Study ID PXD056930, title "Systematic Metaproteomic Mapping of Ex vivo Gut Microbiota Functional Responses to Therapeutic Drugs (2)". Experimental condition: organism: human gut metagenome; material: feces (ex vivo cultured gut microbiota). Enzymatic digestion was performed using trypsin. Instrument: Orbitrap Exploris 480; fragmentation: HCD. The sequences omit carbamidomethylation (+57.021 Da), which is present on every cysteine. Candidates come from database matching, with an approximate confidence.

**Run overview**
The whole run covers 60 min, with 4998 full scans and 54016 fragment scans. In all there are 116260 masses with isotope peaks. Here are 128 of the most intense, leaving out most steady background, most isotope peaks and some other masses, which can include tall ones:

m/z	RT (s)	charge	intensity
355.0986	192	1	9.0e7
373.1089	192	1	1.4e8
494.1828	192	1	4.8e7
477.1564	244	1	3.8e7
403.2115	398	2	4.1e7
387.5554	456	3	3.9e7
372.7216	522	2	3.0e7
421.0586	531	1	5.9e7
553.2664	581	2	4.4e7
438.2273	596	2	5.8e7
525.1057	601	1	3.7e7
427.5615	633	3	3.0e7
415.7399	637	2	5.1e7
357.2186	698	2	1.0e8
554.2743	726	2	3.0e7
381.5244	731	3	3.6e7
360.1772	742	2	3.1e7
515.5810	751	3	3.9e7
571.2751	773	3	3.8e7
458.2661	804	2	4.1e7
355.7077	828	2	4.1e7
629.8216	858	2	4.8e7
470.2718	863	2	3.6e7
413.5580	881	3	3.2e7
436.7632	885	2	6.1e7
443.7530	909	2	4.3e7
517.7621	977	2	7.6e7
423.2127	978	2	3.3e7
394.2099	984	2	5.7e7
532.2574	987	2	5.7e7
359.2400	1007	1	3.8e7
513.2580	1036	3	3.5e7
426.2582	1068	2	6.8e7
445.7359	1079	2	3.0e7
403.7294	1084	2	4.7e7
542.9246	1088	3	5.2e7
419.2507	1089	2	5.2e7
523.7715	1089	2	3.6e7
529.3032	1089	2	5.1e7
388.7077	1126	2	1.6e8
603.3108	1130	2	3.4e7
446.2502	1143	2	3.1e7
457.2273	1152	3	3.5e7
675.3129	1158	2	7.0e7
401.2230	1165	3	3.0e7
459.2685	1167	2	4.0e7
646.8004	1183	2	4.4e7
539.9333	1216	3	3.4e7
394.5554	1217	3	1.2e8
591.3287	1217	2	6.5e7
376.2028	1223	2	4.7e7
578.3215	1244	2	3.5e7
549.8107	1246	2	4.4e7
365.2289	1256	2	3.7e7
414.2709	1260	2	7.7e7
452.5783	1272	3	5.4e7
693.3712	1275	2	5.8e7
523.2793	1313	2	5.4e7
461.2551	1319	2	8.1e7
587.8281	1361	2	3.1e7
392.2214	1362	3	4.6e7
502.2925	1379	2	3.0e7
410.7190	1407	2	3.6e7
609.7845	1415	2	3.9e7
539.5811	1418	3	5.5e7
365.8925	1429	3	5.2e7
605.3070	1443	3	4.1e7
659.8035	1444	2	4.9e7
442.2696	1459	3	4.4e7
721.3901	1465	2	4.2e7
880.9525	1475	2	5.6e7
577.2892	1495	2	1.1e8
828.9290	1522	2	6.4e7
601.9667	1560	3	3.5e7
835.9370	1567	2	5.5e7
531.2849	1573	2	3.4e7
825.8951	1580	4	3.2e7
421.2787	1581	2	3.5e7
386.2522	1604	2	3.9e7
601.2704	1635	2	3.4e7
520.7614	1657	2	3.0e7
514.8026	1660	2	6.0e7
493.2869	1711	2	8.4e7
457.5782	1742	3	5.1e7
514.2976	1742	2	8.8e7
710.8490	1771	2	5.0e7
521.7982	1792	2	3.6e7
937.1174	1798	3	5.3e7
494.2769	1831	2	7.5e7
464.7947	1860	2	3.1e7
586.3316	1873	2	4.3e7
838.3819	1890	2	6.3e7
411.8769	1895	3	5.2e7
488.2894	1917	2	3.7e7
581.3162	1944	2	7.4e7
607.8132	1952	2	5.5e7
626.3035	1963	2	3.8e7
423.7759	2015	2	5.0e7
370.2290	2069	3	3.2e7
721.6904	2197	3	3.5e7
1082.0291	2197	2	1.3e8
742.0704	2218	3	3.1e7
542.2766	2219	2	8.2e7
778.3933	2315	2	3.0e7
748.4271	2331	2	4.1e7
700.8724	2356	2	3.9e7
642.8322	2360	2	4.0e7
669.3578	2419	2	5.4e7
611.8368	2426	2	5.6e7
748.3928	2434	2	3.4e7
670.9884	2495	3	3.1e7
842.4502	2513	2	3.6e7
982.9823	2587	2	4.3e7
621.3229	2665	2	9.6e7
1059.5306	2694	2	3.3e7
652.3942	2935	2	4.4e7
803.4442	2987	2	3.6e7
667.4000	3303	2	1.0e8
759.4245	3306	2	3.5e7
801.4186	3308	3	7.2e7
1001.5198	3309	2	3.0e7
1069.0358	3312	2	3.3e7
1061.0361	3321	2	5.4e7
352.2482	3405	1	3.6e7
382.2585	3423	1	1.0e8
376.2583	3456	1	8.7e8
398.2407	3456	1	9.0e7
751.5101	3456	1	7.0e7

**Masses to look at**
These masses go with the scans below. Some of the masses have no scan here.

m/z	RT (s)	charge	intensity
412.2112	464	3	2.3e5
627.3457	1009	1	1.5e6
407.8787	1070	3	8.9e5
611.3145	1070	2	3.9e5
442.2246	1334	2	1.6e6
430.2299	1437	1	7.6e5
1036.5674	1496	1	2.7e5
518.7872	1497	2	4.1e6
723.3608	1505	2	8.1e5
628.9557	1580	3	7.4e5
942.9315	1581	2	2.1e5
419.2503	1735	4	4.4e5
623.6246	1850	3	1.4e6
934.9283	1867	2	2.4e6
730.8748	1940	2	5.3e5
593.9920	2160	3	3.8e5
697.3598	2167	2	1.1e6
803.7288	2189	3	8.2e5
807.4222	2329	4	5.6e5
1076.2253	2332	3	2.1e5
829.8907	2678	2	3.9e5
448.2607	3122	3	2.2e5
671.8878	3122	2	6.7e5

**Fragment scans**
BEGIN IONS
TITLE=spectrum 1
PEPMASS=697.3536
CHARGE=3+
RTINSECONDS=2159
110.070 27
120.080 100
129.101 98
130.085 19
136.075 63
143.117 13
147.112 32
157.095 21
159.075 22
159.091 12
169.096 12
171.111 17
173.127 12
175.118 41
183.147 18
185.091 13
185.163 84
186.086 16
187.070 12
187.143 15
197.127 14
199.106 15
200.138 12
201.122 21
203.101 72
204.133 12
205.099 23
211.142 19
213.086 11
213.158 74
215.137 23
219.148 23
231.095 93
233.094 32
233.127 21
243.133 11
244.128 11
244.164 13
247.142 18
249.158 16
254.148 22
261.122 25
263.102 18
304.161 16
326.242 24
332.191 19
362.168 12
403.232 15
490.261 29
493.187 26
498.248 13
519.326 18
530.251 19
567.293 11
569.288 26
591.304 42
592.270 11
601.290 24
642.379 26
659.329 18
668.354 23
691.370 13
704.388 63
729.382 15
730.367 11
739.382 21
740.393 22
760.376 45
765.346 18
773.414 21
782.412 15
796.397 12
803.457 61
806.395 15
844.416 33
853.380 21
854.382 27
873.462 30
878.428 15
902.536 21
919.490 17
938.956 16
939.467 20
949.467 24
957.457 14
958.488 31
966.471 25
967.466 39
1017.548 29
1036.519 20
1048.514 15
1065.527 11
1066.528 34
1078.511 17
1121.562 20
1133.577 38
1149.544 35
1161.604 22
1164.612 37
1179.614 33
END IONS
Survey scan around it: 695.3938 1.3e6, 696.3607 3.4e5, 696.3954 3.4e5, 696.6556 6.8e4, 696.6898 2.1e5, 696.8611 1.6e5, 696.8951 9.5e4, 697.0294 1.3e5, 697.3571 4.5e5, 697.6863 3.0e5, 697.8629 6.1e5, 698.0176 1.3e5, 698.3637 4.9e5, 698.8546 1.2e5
Peptide candidates:
- SAQQTDVNLPYITADATGPK, fairly high, 90%
What each peak is: 129.101 (y1-18); 130.085 (y1-17); 136.075 (Y immonium); 147.112 (y1); 159.075 (b2); 244.164 (y2); 567.293 (y11(2+)); 659.329 (y7); 760.376 (y8); 873.462 (y9); 957.457 (b9); 966.471 (y18(2+)); 1036.519 (y10); 1133.577 (y11)

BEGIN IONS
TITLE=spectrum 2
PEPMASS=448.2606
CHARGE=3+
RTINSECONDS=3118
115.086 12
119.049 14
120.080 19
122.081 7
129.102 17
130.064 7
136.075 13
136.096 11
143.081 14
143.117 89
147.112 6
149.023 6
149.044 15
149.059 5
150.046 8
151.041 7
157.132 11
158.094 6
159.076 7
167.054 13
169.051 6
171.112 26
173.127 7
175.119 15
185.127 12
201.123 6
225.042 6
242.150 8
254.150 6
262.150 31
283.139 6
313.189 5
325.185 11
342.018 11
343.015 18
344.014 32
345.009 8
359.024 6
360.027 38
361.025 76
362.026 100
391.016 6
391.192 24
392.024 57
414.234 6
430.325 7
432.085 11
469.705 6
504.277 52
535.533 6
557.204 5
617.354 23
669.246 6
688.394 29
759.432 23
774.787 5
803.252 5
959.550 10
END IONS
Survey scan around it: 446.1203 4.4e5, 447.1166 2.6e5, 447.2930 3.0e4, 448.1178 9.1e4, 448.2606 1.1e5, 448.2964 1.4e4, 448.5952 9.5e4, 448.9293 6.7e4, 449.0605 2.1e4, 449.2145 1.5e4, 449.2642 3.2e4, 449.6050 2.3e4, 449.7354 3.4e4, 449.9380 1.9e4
Peptide candidates:
- GIAAASLAAILESR, high, 99%
What each peak is: 143.117 (a2); 158.094 (y1-17); 171.112 (b2); 175.119 (y1); 242.150 (b3); 262.150 (y2); 313.189 (b4); 391.192 (y3); 504.277 (y4); 617.354 (y5); 688.394 (y6); 759.432 (y7); 959.550 (y9)

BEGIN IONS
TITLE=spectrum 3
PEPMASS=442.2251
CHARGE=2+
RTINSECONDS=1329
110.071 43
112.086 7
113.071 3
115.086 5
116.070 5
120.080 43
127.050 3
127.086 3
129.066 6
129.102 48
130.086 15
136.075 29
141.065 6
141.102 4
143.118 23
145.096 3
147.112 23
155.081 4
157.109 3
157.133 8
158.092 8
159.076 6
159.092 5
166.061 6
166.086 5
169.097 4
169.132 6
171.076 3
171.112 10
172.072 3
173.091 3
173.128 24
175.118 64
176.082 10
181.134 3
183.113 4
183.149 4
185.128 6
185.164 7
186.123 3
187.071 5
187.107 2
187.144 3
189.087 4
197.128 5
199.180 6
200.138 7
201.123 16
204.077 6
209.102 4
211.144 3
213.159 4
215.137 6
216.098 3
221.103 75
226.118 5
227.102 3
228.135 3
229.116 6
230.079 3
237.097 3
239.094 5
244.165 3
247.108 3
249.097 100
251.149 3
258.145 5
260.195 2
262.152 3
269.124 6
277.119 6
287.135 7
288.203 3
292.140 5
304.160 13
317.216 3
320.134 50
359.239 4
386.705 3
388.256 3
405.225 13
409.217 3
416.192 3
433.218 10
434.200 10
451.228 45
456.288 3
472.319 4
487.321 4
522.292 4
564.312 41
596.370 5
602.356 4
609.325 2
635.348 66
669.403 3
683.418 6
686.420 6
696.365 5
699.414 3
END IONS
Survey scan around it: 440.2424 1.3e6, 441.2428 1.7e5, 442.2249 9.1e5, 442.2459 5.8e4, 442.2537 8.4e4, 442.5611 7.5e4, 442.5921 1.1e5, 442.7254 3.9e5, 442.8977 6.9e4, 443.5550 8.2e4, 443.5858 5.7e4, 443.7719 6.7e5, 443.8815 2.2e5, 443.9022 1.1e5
Peptide candidates:
- (-17.03)-QHAIFER, high, 99%
What each peak is: 110.071 (H immonium); 112.086 (R-17 immonium); 120.080 (F immonium); 157.109 (y1-18); 157.133 (internal AI-28); 158.092 (y1-17); 175.118 (y1); 185.128 (internal AI); 209.102 (internal HA); 221.103 (a2); 249.097 (b2); 277.119 (internal FE); 287.135 (y2-17); 292.140 (a3); 304.160 (y2); 320.134 (b3); 386.705 (y6(2+)); 405.225 (a4); 416.192 (b4-17); 433.218 (b4); 434.200 (y3-17); 451.228 (y3); 564.312 (y4); 635.348 (y5)

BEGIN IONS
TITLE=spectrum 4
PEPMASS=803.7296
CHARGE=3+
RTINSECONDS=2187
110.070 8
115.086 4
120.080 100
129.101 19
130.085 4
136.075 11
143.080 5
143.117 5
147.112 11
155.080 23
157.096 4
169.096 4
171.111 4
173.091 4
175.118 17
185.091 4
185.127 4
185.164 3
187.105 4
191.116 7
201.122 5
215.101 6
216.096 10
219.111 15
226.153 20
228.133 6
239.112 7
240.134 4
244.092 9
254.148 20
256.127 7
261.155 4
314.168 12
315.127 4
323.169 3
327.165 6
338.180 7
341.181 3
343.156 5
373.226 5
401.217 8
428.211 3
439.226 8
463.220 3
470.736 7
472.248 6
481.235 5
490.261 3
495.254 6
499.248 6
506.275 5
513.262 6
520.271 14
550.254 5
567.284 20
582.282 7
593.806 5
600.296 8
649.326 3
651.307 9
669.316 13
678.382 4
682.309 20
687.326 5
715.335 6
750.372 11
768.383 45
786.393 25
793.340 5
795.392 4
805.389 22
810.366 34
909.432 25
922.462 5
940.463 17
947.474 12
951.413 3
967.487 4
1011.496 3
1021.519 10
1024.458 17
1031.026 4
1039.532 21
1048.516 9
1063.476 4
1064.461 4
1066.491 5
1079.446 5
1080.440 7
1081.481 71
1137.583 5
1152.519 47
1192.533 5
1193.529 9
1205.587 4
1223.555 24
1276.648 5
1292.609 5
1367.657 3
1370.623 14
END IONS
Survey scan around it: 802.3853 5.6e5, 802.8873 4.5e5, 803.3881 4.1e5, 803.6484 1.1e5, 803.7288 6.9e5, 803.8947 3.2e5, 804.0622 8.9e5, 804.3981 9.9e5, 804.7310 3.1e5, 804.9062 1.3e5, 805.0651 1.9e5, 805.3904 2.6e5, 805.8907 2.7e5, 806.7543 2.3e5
Peptide candidates:
- SPAATATSVPGVFAAGDVQDQTYR, high, 98%
What each peak is: 115.086 (internal AA-28); 120.080 (F immonium); 136.075 (Y immonium); 143.080 (internal AA); 155.080 (internal PG); 157.096 (a2); 169.096 (internal PA); 173.091 (internal AT); 175.118 (y1); 185.091 (b2); 187.105 (internal SV); 191.116 (internal FA-28); 215.101 (internal DV); 216.096 (internal QD-28); 219.111 (internal FA); 228.133 (a3); 240.134 (internal PAA); 244.092 (internal QD); 254.148 (internal VPG); 256.127 (b3); 315.127 (internal AAGD); 327.165 (b4); 338.180 (y2); 341.181 (internal PAAT); 343.156 (internal DVQ); 401.217 (internal PGVF); 428.211 (b5); 439.226 (y3); 472.248 (internal PGVFA); 481.235 (b6-18); 499.248 (b6); 513.262 (internal PAATAT); 550.254 (y4-17); 567.284 (y4); 582.282 (b7-18); 600.296 (b7); 669.316 (b8-18); 682.309 (y5); 687.326 (b8); 768.383 (b9-18); 786.393 (b9); 793.340 (y6-17); 810.366 (y6); 909.432 (y7); 922.462 (b11-18); 940.463 (b11); 1021.519 (b12-18); 1024.458 (y8); 1039.532 (b12); 1063.476 (y9-18); 1064.461 (y9-17); 1081.481 (y9); 1152.519 (y10); 1223.555 (y11); 1370.623 (y12)

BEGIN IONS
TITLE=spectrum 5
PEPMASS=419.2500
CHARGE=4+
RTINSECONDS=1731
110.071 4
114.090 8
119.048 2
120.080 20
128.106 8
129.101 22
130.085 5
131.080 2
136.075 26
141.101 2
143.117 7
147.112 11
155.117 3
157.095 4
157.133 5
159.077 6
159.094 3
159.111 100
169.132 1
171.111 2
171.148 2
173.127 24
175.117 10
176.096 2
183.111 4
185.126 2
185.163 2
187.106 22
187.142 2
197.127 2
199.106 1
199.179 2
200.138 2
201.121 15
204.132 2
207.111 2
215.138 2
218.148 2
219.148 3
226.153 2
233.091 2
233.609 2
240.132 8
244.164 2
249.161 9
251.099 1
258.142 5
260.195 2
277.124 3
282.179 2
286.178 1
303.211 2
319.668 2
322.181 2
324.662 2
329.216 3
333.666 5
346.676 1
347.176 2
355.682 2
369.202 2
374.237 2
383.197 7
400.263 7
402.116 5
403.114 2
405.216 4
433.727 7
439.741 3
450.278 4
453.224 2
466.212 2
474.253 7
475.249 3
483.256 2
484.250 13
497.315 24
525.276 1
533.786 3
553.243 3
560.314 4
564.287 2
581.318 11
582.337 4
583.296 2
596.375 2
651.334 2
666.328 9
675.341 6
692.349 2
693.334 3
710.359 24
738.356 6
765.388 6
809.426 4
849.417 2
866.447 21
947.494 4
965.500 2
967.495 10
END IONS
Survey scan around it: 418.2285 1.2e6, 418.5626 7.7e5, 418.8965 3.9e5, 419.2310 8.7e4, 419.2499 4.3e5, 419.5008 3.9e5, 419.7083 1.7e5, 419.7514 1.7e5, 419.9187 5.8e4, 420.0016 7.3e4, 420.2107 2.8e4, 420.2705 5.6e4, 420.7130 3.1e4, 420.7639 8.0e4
Peptide candidates:
- RGHDSIVLSLVPPKR, high, 99%
What each peak is: 110.071 (H immonium); 175.117 (y1); 176.096 (b3(2+)); 233.609 (b4(2+)); 249.161 (y4(2+)); 277.124 (b5(2+)); 303.211 (y2); 324.662 (b6-18(2+)); 333.666 (b6(2+)); 383.197 (b7(2+)); 400.263 (y3); 439.741 (b8(2+)); 466.212 (b4); 474.253 (b9-18(2+)); 483.256 (b9(2+)); 497.315 (y4); 553.243 (b5); 596.375 (y11-17(2+)); 666.328 (b6); 765.388 (b7); 947.494 (b9-18); 965.500 (b9)
Likely interfering peptide: SVVTGVEMFRK [z=3] - 147.112 (y1); 187.106 (b2); 450.278 (y3); 581.318 (y4); 710.359 (y5); 809.426 (y6); 866.447 (y7); 967.495 (y8)

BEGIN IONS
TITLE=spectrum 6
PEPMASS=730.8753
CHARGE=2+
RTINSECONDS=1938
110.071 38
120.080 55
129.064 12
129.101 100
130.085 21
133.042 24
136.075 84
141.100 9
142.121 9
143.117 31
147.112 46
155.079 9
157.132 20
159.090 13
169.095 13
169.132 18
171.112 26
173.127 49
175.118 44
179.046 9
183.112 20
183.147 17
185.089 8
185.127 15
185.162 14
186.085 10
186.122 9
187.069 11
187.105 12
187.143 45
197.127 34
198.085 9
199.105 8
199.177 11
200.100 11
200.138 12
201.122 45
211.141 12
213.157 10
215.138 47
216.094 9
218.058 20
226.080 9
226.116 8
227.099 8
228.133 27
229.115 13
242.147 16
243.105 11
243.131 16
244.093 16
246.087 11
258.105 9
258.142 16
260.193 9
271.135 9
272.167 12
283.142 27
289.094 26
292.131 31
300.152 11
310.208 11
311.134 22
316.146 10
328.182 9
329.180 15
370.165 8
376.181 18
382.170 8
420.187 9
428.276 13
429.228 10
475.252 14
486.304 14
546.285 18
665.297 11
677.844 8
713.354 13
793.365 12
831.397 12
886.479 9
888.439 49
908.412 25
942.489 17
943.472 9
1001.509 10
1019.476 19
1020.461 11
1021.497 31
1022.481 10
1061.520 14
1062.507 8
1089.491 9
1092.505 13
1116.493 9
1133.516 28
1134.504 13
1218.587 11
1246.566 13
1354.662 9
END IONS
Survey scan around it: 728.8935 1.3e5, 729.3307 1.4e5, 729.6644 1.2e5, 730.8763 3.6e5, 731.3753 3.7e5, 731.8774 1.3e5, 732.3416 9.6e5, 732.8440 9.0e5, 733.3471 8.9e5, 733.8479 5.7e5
Peptide candidates:
- ITLNMGVGEAVNDK, high, 99%
What each peak is: 129.101 (y1-18); 130.085 (y1-17); 147.112 (y1); 187.143 (a2); 197.127 (b2-18); 215.138 (b2); 310.208 (b3-18); 376.181 (y3); 475.252 (y4); 546.285 (y5); 888.439 (y9); 1019.476 (y10); 1116.493 (y11-17); 1133.516 (y11)

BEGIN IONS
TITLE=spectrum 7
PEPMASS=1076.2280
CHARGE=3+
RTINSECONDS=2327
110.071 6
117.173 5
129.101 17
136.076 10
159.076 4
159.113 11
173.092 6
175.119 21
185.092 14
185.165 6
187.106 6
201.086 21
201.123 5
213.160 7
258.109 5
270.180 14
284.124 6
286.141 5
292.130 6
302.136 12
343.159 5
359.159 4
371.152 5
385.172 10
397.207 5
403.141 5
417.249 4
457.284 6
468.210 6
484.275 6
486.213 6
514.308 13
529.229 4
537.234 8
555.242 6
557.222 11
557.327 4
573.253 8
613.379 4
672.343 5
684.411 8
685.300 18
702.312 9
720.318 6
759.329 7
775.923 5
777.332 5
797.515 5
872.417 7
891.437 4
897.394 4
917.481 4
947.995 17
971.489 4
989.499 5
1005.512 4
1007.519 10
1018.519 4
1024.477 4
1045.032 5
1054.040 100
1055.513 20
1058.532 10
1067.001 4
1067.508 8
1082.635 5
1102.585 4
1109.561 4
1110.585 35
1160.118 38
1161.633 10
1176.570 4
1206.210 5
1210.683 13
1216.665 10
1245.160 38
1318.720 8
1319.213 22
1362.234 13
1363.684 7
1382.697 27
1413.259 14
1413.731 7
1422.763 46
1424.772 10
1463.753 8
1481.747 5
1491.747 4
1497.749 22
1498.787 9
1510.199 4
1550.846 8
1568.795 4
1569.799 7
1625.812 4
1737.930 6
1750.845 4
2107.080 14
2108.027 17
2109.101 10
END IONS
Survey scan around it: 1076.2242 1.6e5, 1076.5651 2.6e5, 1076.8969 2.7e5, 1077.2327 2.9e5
Peptide candidates:
- AETTTSFGIVIPDSAGEKPDQGEVIAVGPGKR, high, 99%
What each peak is: 159.076 (internal SA); 173.092 (a2); 175.119 (y1); 185.165 (internal IV-28); 201.086 (b2); 213.160 (internal IV); 258.109 (internal AGE); 270.180 (internal GIV); 284.124 (b3-18); 286.141 (internal GEV); 292.130 (internal SFG); 302.136 (b3); 371.152 (internal PDSA); 385.172 (b4-18); 417.249 (internal FGIV); 457.284 (y4); 486.213 (b5-18); 514.308 (y5); 557.222 (internal PDSAGE); 573.253 (b6-18); 613.379 (y6); 684.411 (y7); 720.318 (b7-18); 775.923 (y15(2+)); 777.332 (b8-18); 797.515 (y8); 947.995 (y19(2+)); 989.499 (b10-18); 1005.512 (y20(2+)); 1007.519 (b10); 1045.032 (y21-18(2+)); 1054.040 (y21(2+)); 1082.635 (y11); 1102.585 (b11-18); 1110.585 (y22(2+)); 1160.118 (y23(2+)); 1210.683 (y12); 1216.665 (y24(2+)); 1245.160 (y25(2+)); 1318.720 (y26(2+)); 1319.213 (y26(2+) isotope); 1362.234 (y27(2+)); 1422.763 (y14); 1550.846 (y15); 1569.799 (y31-17(2+)); 2107.080 (y21)

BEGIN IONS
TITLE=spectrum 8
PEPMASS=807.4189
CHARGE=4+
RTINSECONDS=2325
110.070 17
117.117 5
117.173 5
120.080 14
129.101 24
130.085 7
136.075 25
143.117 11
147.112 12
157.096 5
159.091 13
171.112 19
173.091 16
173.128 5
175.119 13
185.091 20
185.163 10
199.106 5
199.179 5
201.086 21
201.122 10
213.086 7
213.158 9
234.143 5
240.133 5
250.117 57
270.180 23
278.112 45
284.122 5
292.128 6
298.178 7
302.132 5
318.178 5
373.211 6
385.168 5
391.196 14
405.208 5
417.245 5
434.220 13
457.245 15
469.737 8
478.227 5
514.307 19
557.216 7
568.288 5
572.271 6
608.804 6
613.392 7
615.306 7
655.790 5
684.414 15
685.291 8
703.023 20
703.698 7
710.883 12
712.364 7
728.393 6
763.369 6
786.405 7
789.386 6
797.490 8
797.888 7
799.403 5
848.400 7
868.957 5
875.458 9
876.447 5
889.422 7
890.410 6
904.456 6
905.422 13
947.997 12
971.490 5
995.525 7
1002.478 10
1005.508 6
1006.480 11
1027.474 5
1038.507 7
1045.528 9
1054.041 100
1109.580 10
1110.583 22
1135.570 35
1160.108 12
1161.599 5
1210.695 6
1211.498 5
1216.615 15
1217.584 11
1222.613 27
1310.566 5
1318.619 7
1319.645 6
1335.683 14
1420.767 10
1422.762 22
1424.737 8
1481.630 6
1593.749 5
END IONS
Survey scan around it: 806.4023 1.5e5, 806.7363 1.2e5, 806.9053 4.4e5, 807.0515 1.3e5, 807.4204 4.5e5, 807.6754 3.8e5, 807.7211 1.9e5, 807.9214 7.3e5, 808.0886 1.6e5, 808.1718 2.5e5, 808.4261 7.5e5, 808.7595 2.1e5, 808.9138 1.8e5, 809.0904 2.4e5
Same neutral mass as scan 7, in a different charge state and at about the same time. The peaks in common include scan 7's y7, y12, y14, y19(2+), y20(2+), y21(2+), y22(2+) and y23(2+).
Peptide candidates:
- AETTTSFGIVIPDSAGEKPDQGEVIAVGPGKR, fairly high, 90%
What each peak is: 120.080 (F immonium); 173.091 (a2); 175.119 (y1); 201.086 (b2); 270.180 (internal GIV); 284.122 (b3-18); 292.128 (internal SFG); 302.132 (b3); 318.178 (internal FGI); 385.168 (b4-18); 405.208 (internal SFGI); 417.245 (internal FGIV); 514.307 (y5); 557.216 (internal PDSAGE); 684.414 (y7); 703.023 (y21(3+)); 797.490 (y8); 868.957 (y17(2+)); 890.410 (b9-18); 947.997 (y19(2+)); 1005.508 (y20(2+)); 1045.528 (y21-17(2+)); 1054.041 (y21(2+)); 1110.583 (y22(2+)); 1160.108 (y23(2+)); 1210.695 (y12); 1422.762 (y14)

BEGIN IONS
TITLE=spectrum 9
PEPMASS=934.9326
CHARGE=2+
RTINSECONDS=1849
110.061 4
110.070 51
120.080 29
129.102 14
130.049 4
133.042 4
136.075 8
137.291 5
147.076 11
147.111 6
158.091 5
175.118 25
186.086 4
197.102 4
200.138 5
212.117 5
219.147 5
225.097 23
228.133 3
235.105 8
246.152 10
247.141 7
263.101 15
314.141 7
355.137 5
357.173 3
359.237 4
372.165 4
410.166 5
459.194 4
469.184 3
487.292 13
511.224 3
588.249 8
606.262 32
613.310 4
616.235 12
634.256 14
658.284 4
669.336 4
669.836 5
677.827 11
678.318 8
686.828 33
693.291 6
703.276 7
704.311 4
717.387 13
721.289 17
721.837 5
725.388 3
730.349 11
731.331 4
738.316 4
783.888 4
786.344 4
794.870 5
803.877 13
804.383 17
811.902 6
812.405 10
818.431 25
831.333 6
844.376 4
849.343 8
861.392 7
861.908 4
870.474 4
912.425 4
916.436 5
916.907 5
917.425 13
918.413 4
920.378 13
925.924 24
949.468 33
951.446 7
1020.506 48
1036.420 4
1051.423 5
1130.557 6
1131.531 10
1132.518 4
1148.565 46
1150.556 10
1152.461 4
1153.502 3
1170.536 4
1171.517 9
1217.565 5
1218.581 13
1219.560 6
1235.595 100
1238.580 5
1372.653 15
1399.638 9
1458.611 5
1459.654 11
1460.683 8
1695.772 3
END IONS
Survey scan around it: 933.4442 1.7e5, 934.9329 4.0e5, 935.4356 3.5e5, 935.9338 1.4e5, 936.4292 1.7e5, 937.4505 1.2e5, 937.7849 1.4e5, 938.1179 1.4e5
Peptide candidates:
- FDFSHSQAMTTEQIAR, high, 99%
What each peak is: 110.070 (H immonium); 120.080 (F immonium); 158.091 (y1-17); 175.118 (y1); 197.102 (internal SH-28); 225.097 (internal SH); 235.105 (a2); 246.152 (y2); 263.101 (b2); 359.237 (y3); 372.165 (internal FSH); 410.166 (b3); 459.194 (internal FSHS); 487.292 (y4); 606.262 (a5); 634.256 (b5); 677.827 (y12-18(2+)); 678.318 (y12-17(2+)); 686.828 (y12(2+)); 693.291 (a6); 703.276 (b6-18); 717.387 (y6); 721.289 (b6); 721.837 (y13-17(2+)); 730.349 (y13(2+)); 794.870 (y14-18(2+)); 803.877 (y14(2+)); 804.383 (y14(2+) isotope); 818.431 (y7); 831.333 (b7-18); 849.343 (b7); 861.392 (y15(2+)); 920.378 (b8); 925.924 (p-18(2+)); 949.468 (y8); 1020.506 (y9); 1051.423 (b9); 1130.557 (y10-18); 1131.531 (y10-17); 1148.565 (y10); 1152.461 (b10); 1218.581 (y11-17); 1235.595 (y11); 1372.653 (y12)

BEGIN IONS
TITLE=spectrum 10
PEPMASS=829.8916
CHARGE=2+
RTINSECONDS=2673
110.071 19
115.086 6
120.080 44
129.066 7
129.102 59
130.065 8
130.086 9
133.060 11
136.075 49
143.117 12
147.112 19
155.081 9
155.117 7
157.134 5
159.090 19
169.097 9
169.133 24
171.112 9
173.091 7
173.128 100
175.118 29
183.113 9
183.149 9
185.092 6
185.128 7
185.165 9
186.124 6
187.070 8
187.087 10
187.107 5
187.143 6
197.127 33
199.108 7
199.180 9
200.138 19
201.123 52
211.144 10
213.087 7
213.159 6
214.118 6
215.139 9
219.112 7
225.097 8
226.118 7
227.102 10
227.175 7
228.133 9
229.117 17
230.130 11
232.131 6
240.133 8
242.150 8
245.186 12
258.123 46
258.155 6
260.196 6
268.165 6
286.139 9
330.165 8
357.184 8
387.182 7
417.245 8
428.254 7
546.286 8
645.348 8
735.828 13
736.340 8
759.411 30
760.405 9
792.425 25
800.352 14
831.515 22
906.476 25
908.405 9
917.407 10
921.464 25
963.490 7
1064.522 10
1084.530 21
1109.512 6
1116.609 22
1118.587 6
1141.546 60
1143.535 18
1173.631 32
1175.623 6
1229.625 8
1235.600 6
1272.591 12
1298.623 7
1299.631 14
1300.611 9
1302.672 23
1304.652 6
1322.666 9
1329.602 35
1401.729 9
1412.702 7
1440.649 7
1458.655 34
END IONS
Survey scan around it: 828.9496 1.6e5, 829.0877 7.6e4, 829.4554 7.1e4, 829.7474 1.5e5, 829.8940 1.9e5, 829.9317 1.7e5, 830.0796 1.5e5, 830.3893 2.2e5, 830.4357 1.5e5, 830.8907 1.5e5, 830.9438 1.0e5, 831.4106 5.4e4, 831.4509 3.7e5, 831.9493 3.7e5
Peptide candidates:
- TVEGMGYEFVELER, high, 99%
What each peak is: 120.080 (F immonium); 136.075 (Y immonium); 173.128 (a2); 175.118 (y1); 183.113 (b2-18); 201.123 (b2); 286.139 (internal VEG); 330.165 (b3); 387.182 (b4); 417.245 (y3); 546.286 (y4); 645.348 (y5); 792.425 (y6); 921.464 (y7); 1084.530 (y8); 1141.546 (y9); 1272.591 (y10); 1329.602 (y11); 1440.649 (y12-18); 1458.655 (y12)

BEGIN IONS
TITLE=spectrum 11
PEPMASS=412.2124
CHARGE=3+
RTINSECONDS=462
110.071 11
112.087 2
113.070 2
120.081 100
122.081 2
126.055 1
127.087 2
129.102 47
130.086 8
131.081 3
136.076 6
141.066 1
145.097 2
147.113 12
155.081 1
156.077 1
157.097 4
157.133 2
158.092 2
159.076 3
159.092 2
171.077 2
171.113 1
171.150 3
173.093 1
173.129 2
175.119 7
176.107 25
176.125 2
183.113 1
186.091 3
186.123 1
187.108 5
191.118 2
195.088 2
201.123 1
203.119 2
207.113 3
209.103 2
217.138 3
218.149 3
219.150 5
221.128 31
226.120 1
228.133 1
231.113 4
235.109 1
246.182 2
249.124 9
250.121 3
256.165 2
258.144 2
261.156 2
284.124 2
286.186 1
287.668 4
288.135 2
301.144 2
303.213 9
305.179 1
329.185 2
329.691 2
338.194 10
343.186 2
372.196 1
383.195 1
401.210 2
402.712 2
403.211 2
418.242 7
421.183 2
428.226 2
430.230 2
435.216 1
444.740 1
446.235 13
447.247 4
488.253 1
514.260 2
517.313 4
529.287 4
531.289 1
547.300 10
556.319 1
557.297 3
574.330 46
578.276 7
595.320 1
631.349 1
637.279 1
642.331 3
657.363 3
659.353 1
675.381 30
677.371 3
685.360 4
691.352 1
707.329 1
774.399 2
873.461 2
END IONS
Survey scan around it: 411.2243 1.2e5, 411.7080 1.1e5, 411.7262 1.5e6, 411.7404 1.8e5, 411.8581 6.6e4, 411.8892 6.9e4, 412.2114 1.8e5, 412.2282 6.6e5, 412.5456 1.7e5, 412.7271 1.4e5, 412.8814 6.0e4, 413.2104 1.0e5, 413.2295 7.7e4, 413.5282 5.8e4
Peptide candidates:
- ASTSFVSHKDR, fairly high, 95%
What each peak is: 110.071 (H immonium); 112.087 (R-17 immonium); 120.081 (F immonium); 131.081 (a2); 141.066 (b2-18); 158.092 (y1-17); 159.076 (b2); 175.119 (y1); 401.210 (y3-17); 418.242 (y3); 444.740 (y7(2+)); 488.253 (y8(2+)); 642.331 (y5)

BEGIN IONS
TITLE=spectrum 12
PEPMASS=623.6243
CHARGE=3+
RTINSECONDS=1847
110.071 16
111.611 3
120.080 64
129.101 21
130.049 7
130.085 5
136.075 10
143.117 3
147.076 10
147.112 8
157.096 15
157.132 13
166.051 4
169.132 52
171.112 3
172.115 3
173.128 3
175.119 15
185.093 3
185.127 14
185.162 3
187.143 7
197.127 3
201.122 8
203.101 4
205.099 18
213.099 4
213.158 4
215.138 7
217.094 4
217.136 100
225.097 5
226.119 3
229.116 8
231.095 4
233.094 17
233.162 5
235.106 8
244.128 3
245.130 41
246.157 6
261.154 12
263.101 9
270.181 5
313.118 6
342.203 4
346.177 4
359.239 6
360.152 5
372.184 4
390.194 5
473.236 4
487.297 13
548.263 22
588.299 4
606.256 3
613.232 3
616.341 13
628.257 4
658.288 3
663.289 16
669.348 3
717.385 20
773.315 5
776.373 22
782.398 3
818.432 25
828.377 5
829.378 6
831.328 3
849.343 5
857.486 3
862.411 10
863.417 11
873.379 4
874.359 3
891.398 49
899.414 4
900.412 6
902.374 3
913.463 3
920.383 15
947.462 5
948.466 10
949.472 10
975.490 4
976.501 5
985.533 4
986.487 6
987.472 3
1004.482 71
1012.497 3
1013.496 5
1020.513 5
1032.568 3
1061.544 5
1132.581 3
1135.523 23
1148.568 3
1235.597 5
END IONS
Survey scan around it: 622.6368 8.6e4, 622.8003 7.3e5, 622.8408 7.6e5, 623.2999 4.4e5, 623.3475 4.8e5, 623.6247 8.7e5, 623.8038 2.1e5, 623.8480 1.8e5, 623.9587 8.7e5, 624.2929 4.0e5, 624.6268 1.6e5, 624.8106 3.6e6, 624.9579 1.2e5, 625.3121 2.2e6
The same neutral mass as scan 9, in a different charge state and at about the same time. The peaks in common include that scan's y3, y4, y6, y7, y8, y9, y10 and y11.
Peptide candidates:
- FDFSHSQAMTTEQIAR, high, 99%
What each peak is: 110.071 (H immonium); 120.080 (F immonium); 175.119 (y1); 235.106 (a2); 246.157 (y2); 263.101 (b2); 359.239 (y3); 487.297 (y4); 616.341 (y5); 717.385 (y6); 818.432 (y7); 849.343 (b7); 902.374 (b8-18); 920.383 (b8); 949.472 (y8); 1020.513 (y9); 1148.568 (y10); 1235.597 (y11)
Likely interfering peptide: TMLASLTEANHG [z=2] - 213.099 (y2); 233.094 (b2); 346.177 (b3); 828.377 (y8); 899.414 (y9); 1012.497 (y10)

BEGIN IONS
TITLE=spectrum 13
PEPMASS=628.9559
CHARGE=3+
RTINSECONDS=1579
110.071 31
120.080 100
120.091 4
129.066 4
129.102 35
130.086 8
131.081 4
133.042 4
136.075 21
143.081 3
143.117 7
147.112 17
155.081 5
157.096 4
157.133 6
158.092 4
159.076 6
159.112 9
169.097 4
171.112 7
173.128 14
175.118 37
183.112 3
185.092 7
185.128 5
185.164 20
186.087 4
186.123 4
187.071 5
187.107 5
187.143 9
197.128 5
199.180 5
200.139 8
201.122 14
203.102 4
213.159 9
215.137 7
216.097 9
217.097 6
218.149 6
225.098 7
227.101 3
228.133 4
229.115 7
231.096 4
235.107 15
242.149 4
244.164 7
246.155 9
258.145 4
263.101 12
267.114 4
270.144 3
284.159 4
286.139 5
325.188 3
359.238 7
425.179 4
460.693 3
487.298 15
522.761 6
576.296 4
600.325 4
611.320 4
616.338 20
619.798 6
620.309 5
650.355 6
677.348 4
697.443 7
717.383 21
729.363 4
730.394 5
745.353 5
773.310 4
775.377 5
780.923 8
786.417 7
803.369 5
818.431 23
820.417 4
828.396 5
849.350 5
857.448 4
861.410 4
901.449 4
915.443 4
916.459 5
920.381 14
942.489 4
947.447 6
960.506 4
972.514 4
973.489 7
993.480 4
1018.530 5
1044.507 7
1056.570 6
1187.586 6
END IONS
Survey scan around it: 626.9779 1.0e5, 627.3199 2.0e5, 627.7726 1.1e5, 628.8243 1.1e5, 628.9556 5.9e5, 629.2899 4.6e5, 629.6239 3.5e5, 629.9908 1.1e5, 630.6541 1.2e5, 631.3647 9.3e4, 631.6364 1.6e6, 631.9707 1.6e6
Compared with scan 12, the neutral mass is about 15.99 Da heavier. The peaks in common include that scan's b8, y1, y2, y3, y4, y5, y6 and y7.
Peptide candidates:
- FDFSHSQAM(+15.99)TTEQIAR, high, 99%
What each peak is: 110.071 (H immonium); 120.080 (F immonium); 158.092 (y1-17); 175.118 (y1); 235.107 (a2); 246.155 (y2); 263.101 (b2); 359.238 (y3); 425.179 (b7(2+)); 460.693 (b8(2+)); 487.298 (y4); 616.338 (y5); 717.383 (y6); 803.369 (y14-17(2+)); 818.431 (y7); 849.350 (b7); 920.381 (b8); 947.447 (y8-18)

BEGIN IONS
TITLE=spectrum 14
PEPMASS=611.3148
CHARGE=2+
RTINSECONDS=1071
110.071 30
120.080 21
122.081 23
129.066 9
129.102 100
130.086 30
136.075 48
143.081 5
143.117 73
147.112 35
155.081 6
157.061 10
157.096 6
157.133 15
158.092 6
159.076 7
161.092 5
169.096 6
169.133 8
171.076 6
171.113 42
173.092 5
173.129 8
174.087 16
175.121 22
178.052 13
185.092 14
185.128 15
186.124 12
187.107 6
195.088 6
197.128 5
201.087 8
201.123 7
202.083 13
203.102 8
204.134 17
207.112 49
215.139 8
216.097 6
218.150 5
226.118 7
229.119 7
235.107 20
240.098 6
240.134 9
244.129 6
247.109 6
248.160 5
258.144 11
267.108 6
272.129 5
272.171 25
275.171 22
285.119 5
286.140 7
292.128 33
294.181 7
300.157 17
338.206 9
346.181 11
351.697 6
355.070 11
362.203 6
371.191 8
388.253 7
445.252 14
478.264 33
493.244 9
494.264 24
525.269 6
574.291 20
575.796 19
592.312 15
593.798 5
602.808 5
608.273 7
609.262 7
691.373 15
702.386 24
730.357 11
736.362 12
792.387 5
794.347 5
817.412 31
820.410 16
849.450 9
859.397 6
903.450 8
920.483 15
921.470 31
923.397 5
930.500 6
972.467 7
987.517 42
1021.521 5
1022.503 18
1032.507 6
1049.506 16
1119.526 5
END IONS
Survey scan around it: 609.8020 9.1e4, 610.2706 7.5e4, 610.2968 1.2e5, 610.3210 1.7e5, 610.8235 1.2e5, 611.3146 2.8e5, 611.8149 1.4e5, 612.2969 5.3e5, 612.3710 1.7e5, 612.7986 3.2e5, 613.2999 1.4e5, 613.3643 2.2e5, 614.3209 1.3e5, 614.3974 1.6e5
Peptide candidates:
- AYGLDKEVGNR, high, 99%
What each peak is: 136.075 (Y immonium); 158.092 (y1-17); 175.121 (y1); 207.112 (a2); 235.107 (b2); 286.140 (internal GLD); 292.128 (b3); 346.181 (y3); 351.697 (y6(2+)); 445.252 (y4); 494.264 (y9(2+)); 574.291 (y5); 575.796 (y10(2+)); 602.808 (p-17(2+)); 702.386 (y6); 817.412 (y7); 930.500 (y8); 987.517 (y9)

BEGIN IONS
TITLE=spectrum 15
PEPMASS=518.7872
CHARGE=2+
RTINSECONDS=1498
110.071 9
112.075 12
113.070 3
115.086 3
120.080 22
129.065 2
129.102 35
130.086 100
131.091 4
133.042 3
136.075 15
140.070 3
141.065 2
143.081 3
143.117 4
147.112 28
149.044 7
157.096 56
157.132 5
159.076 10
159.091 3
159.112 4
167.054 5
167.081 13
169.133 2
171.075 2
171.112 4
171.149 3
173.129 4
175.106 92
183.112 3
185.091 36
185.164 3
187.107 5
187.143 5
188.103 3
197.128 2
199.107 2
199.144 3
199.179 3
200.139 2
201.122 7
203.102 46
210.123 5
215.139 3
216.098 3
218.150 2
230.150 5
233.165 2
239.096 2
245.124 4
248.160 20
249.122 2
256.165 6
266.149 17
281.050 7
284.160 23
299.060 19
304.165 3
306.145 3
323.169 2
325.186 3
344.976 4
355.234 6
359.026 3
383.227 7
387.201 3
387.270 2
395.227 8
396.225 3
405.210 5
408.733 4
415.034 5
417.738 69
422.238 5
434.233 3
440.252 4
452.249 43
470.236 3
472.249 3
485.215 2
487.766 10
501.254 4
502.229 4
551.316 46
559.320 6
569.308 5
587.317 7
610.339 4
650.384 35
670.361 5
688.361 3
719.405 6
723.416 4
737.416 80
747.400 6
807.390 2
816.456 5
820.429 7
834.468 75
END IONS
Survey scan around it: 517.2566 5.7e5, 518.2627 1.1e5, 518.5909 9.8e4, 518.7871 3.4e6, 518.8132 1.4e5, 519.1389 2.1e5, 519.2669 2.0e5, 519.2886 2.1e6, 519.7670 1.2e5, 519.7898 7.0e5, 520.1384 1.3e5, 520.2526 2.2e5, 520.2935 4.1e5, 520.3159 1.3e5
Peptide candidates:
- TTPSVVGFTK, high, 99%
What each peak is: 120.080 (F immonium); 129.102 (y1-18); 130.086 (y1-17); 131.091 (y1-17 isotope); 147.112 (y1); 157.096 (internal VG); 159.112 (internal SV-28); 171.112 (internal TP-28); 171.149 (internal VV-28); 175.106 (a2); 185.091 (b2-18); 187.107 (internal SV); 199.107 (internal TP); 199.144 (internal VV); 203.102 (b2); 230.150 (y2-18); 248.160 (y2); 249.122 (internal FT); 256.165 (internal VVG); 266.149 (internal PSV-18); 284.160 (internal PSV); 304.165 (internal VGF); 306.145 (internal GFT); 383.227 (internal PSVV); 395.227 (y3); 405.210 (internal VGFT); 408.733 (y8-18(2+)); 417.738 (y8(2+)); 434.233 (y4-18); 452.249 (y4); 551.316 (y5); 587.317 (internal PSVVGF); 650.384 (y6); 719.405 (y7-18); 737.416 (y7); 816.456 (y8-18); 834.468 (y8)

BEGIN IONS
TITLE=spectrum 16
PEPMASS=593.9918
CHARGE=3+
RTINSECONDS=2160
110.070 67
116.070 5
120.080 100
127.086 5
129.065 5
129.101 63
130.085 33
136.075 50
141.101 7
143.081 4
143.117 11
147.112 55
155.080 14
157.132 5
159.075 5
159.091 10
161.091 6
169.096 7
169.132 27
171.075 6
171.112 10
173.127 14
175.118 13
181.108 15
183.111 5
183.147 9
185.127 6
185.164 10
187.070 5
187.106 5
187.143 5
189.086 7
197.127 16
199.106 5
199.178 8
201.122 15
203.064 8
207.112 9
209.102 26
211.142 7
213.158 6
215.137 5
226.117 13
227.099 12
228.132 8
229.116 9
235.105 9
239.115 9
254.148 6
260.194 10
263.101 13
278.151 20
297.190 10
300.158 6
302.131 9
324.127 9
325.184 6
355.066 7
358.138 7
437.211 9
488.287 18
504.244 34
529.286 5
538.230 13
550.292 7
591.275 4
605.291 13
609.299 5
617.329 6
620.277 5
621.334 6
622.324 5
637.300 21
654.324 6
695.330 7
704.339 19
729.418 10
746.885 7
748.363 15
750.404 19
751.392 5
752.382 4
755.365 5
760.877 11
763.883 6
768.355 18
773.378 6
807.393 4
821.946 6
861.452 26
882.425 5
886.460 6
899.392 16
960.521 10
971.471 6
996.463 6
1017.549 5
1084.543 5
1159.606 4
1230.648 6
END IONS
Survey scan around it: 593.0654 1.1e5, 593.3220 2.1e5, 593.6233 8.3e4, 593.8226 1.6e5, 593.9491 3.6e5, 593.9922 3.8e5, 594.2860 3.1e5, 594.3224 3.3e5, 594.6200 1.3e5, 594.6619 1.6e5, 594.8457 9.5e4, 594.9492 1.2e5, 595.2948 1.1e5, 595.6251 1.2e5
Peptide candidates:
- HADLLAADLDRDTLLK, low, 50%
- HADLLAADLDRDTLIK, low, 50%
What each peak is under the best match: 110.070 (H immonium); 129.101 (y1-18); 130.085 (y1-17); 147.112 (y1); 181.108 (a2); 187.143 (y3(2+)); 209.102 (b2); 260.194 (y2); 324.127 (b3); 437.211 (b4); 550.292 (b5); 621.334 (b6); 695.330 (b13-18(2+)); 704.339 (b13(2+)); 760.877 (b14(2+)); 807.393 (b8); 821.946 (y15(2+)); 1230.648 (y11)
Likely interfering peptide: THNQGVFDIYTPEMK [z=3] - 278.151 (y2); 504.244 (y4); 538.230 (b5); 605.291 (y5); 637.300 (b6); 768.355 (y6); 899.392 (b8); 996.463 (y8)

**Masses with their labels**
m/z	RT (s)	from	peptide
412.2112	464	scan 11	ASTSFVSHKDR
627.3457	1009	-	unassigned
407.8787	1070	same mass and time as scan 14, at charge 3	AYGLDKEVGNR
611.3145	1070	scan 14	AYGLDKEVGNR
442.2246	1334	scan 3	(-17.03)-QHAIFER
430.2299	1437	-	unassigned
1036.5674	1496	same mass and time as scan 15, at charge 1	TTPSVVGFTK
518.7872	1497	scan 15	TTPSVVGFTK
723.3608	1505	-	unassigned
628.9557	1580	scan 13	FDFSHSQAM(+15.99)TTEQIAR
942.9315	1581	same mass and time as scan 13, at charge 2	FDFSHSQAM(+15.99)TTEQIAR
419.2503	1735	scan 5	RGHDSIVLSLVPPKR
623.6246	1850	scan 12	FDFSHSQAMTTEQIAR
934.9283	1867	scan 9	FDFSHSQAMTTEQIAR
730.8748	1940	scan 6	ITLNMGVGEAVNDK
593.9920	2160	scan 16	HADLLAADLDRDTLLK (I or L uncertain)
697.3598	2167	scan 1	SAQQTDVNLPYITADATGPK
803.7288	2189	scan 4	SPAATATSVPGVFAAGDVQDQTYR
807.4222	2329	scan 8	AETTTSFGIVIPDSAGEKPDQGEVIAVGPGKR
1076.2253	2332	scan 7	AETTTSFGIVIPDSAGEKPDQGEVIAVGPGKR
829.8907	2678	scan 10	TVEGMGYEFVELER
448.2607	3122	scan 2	GIAAASLAAILESR
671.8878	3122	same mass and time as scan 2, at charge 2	GIAAASLAAILESR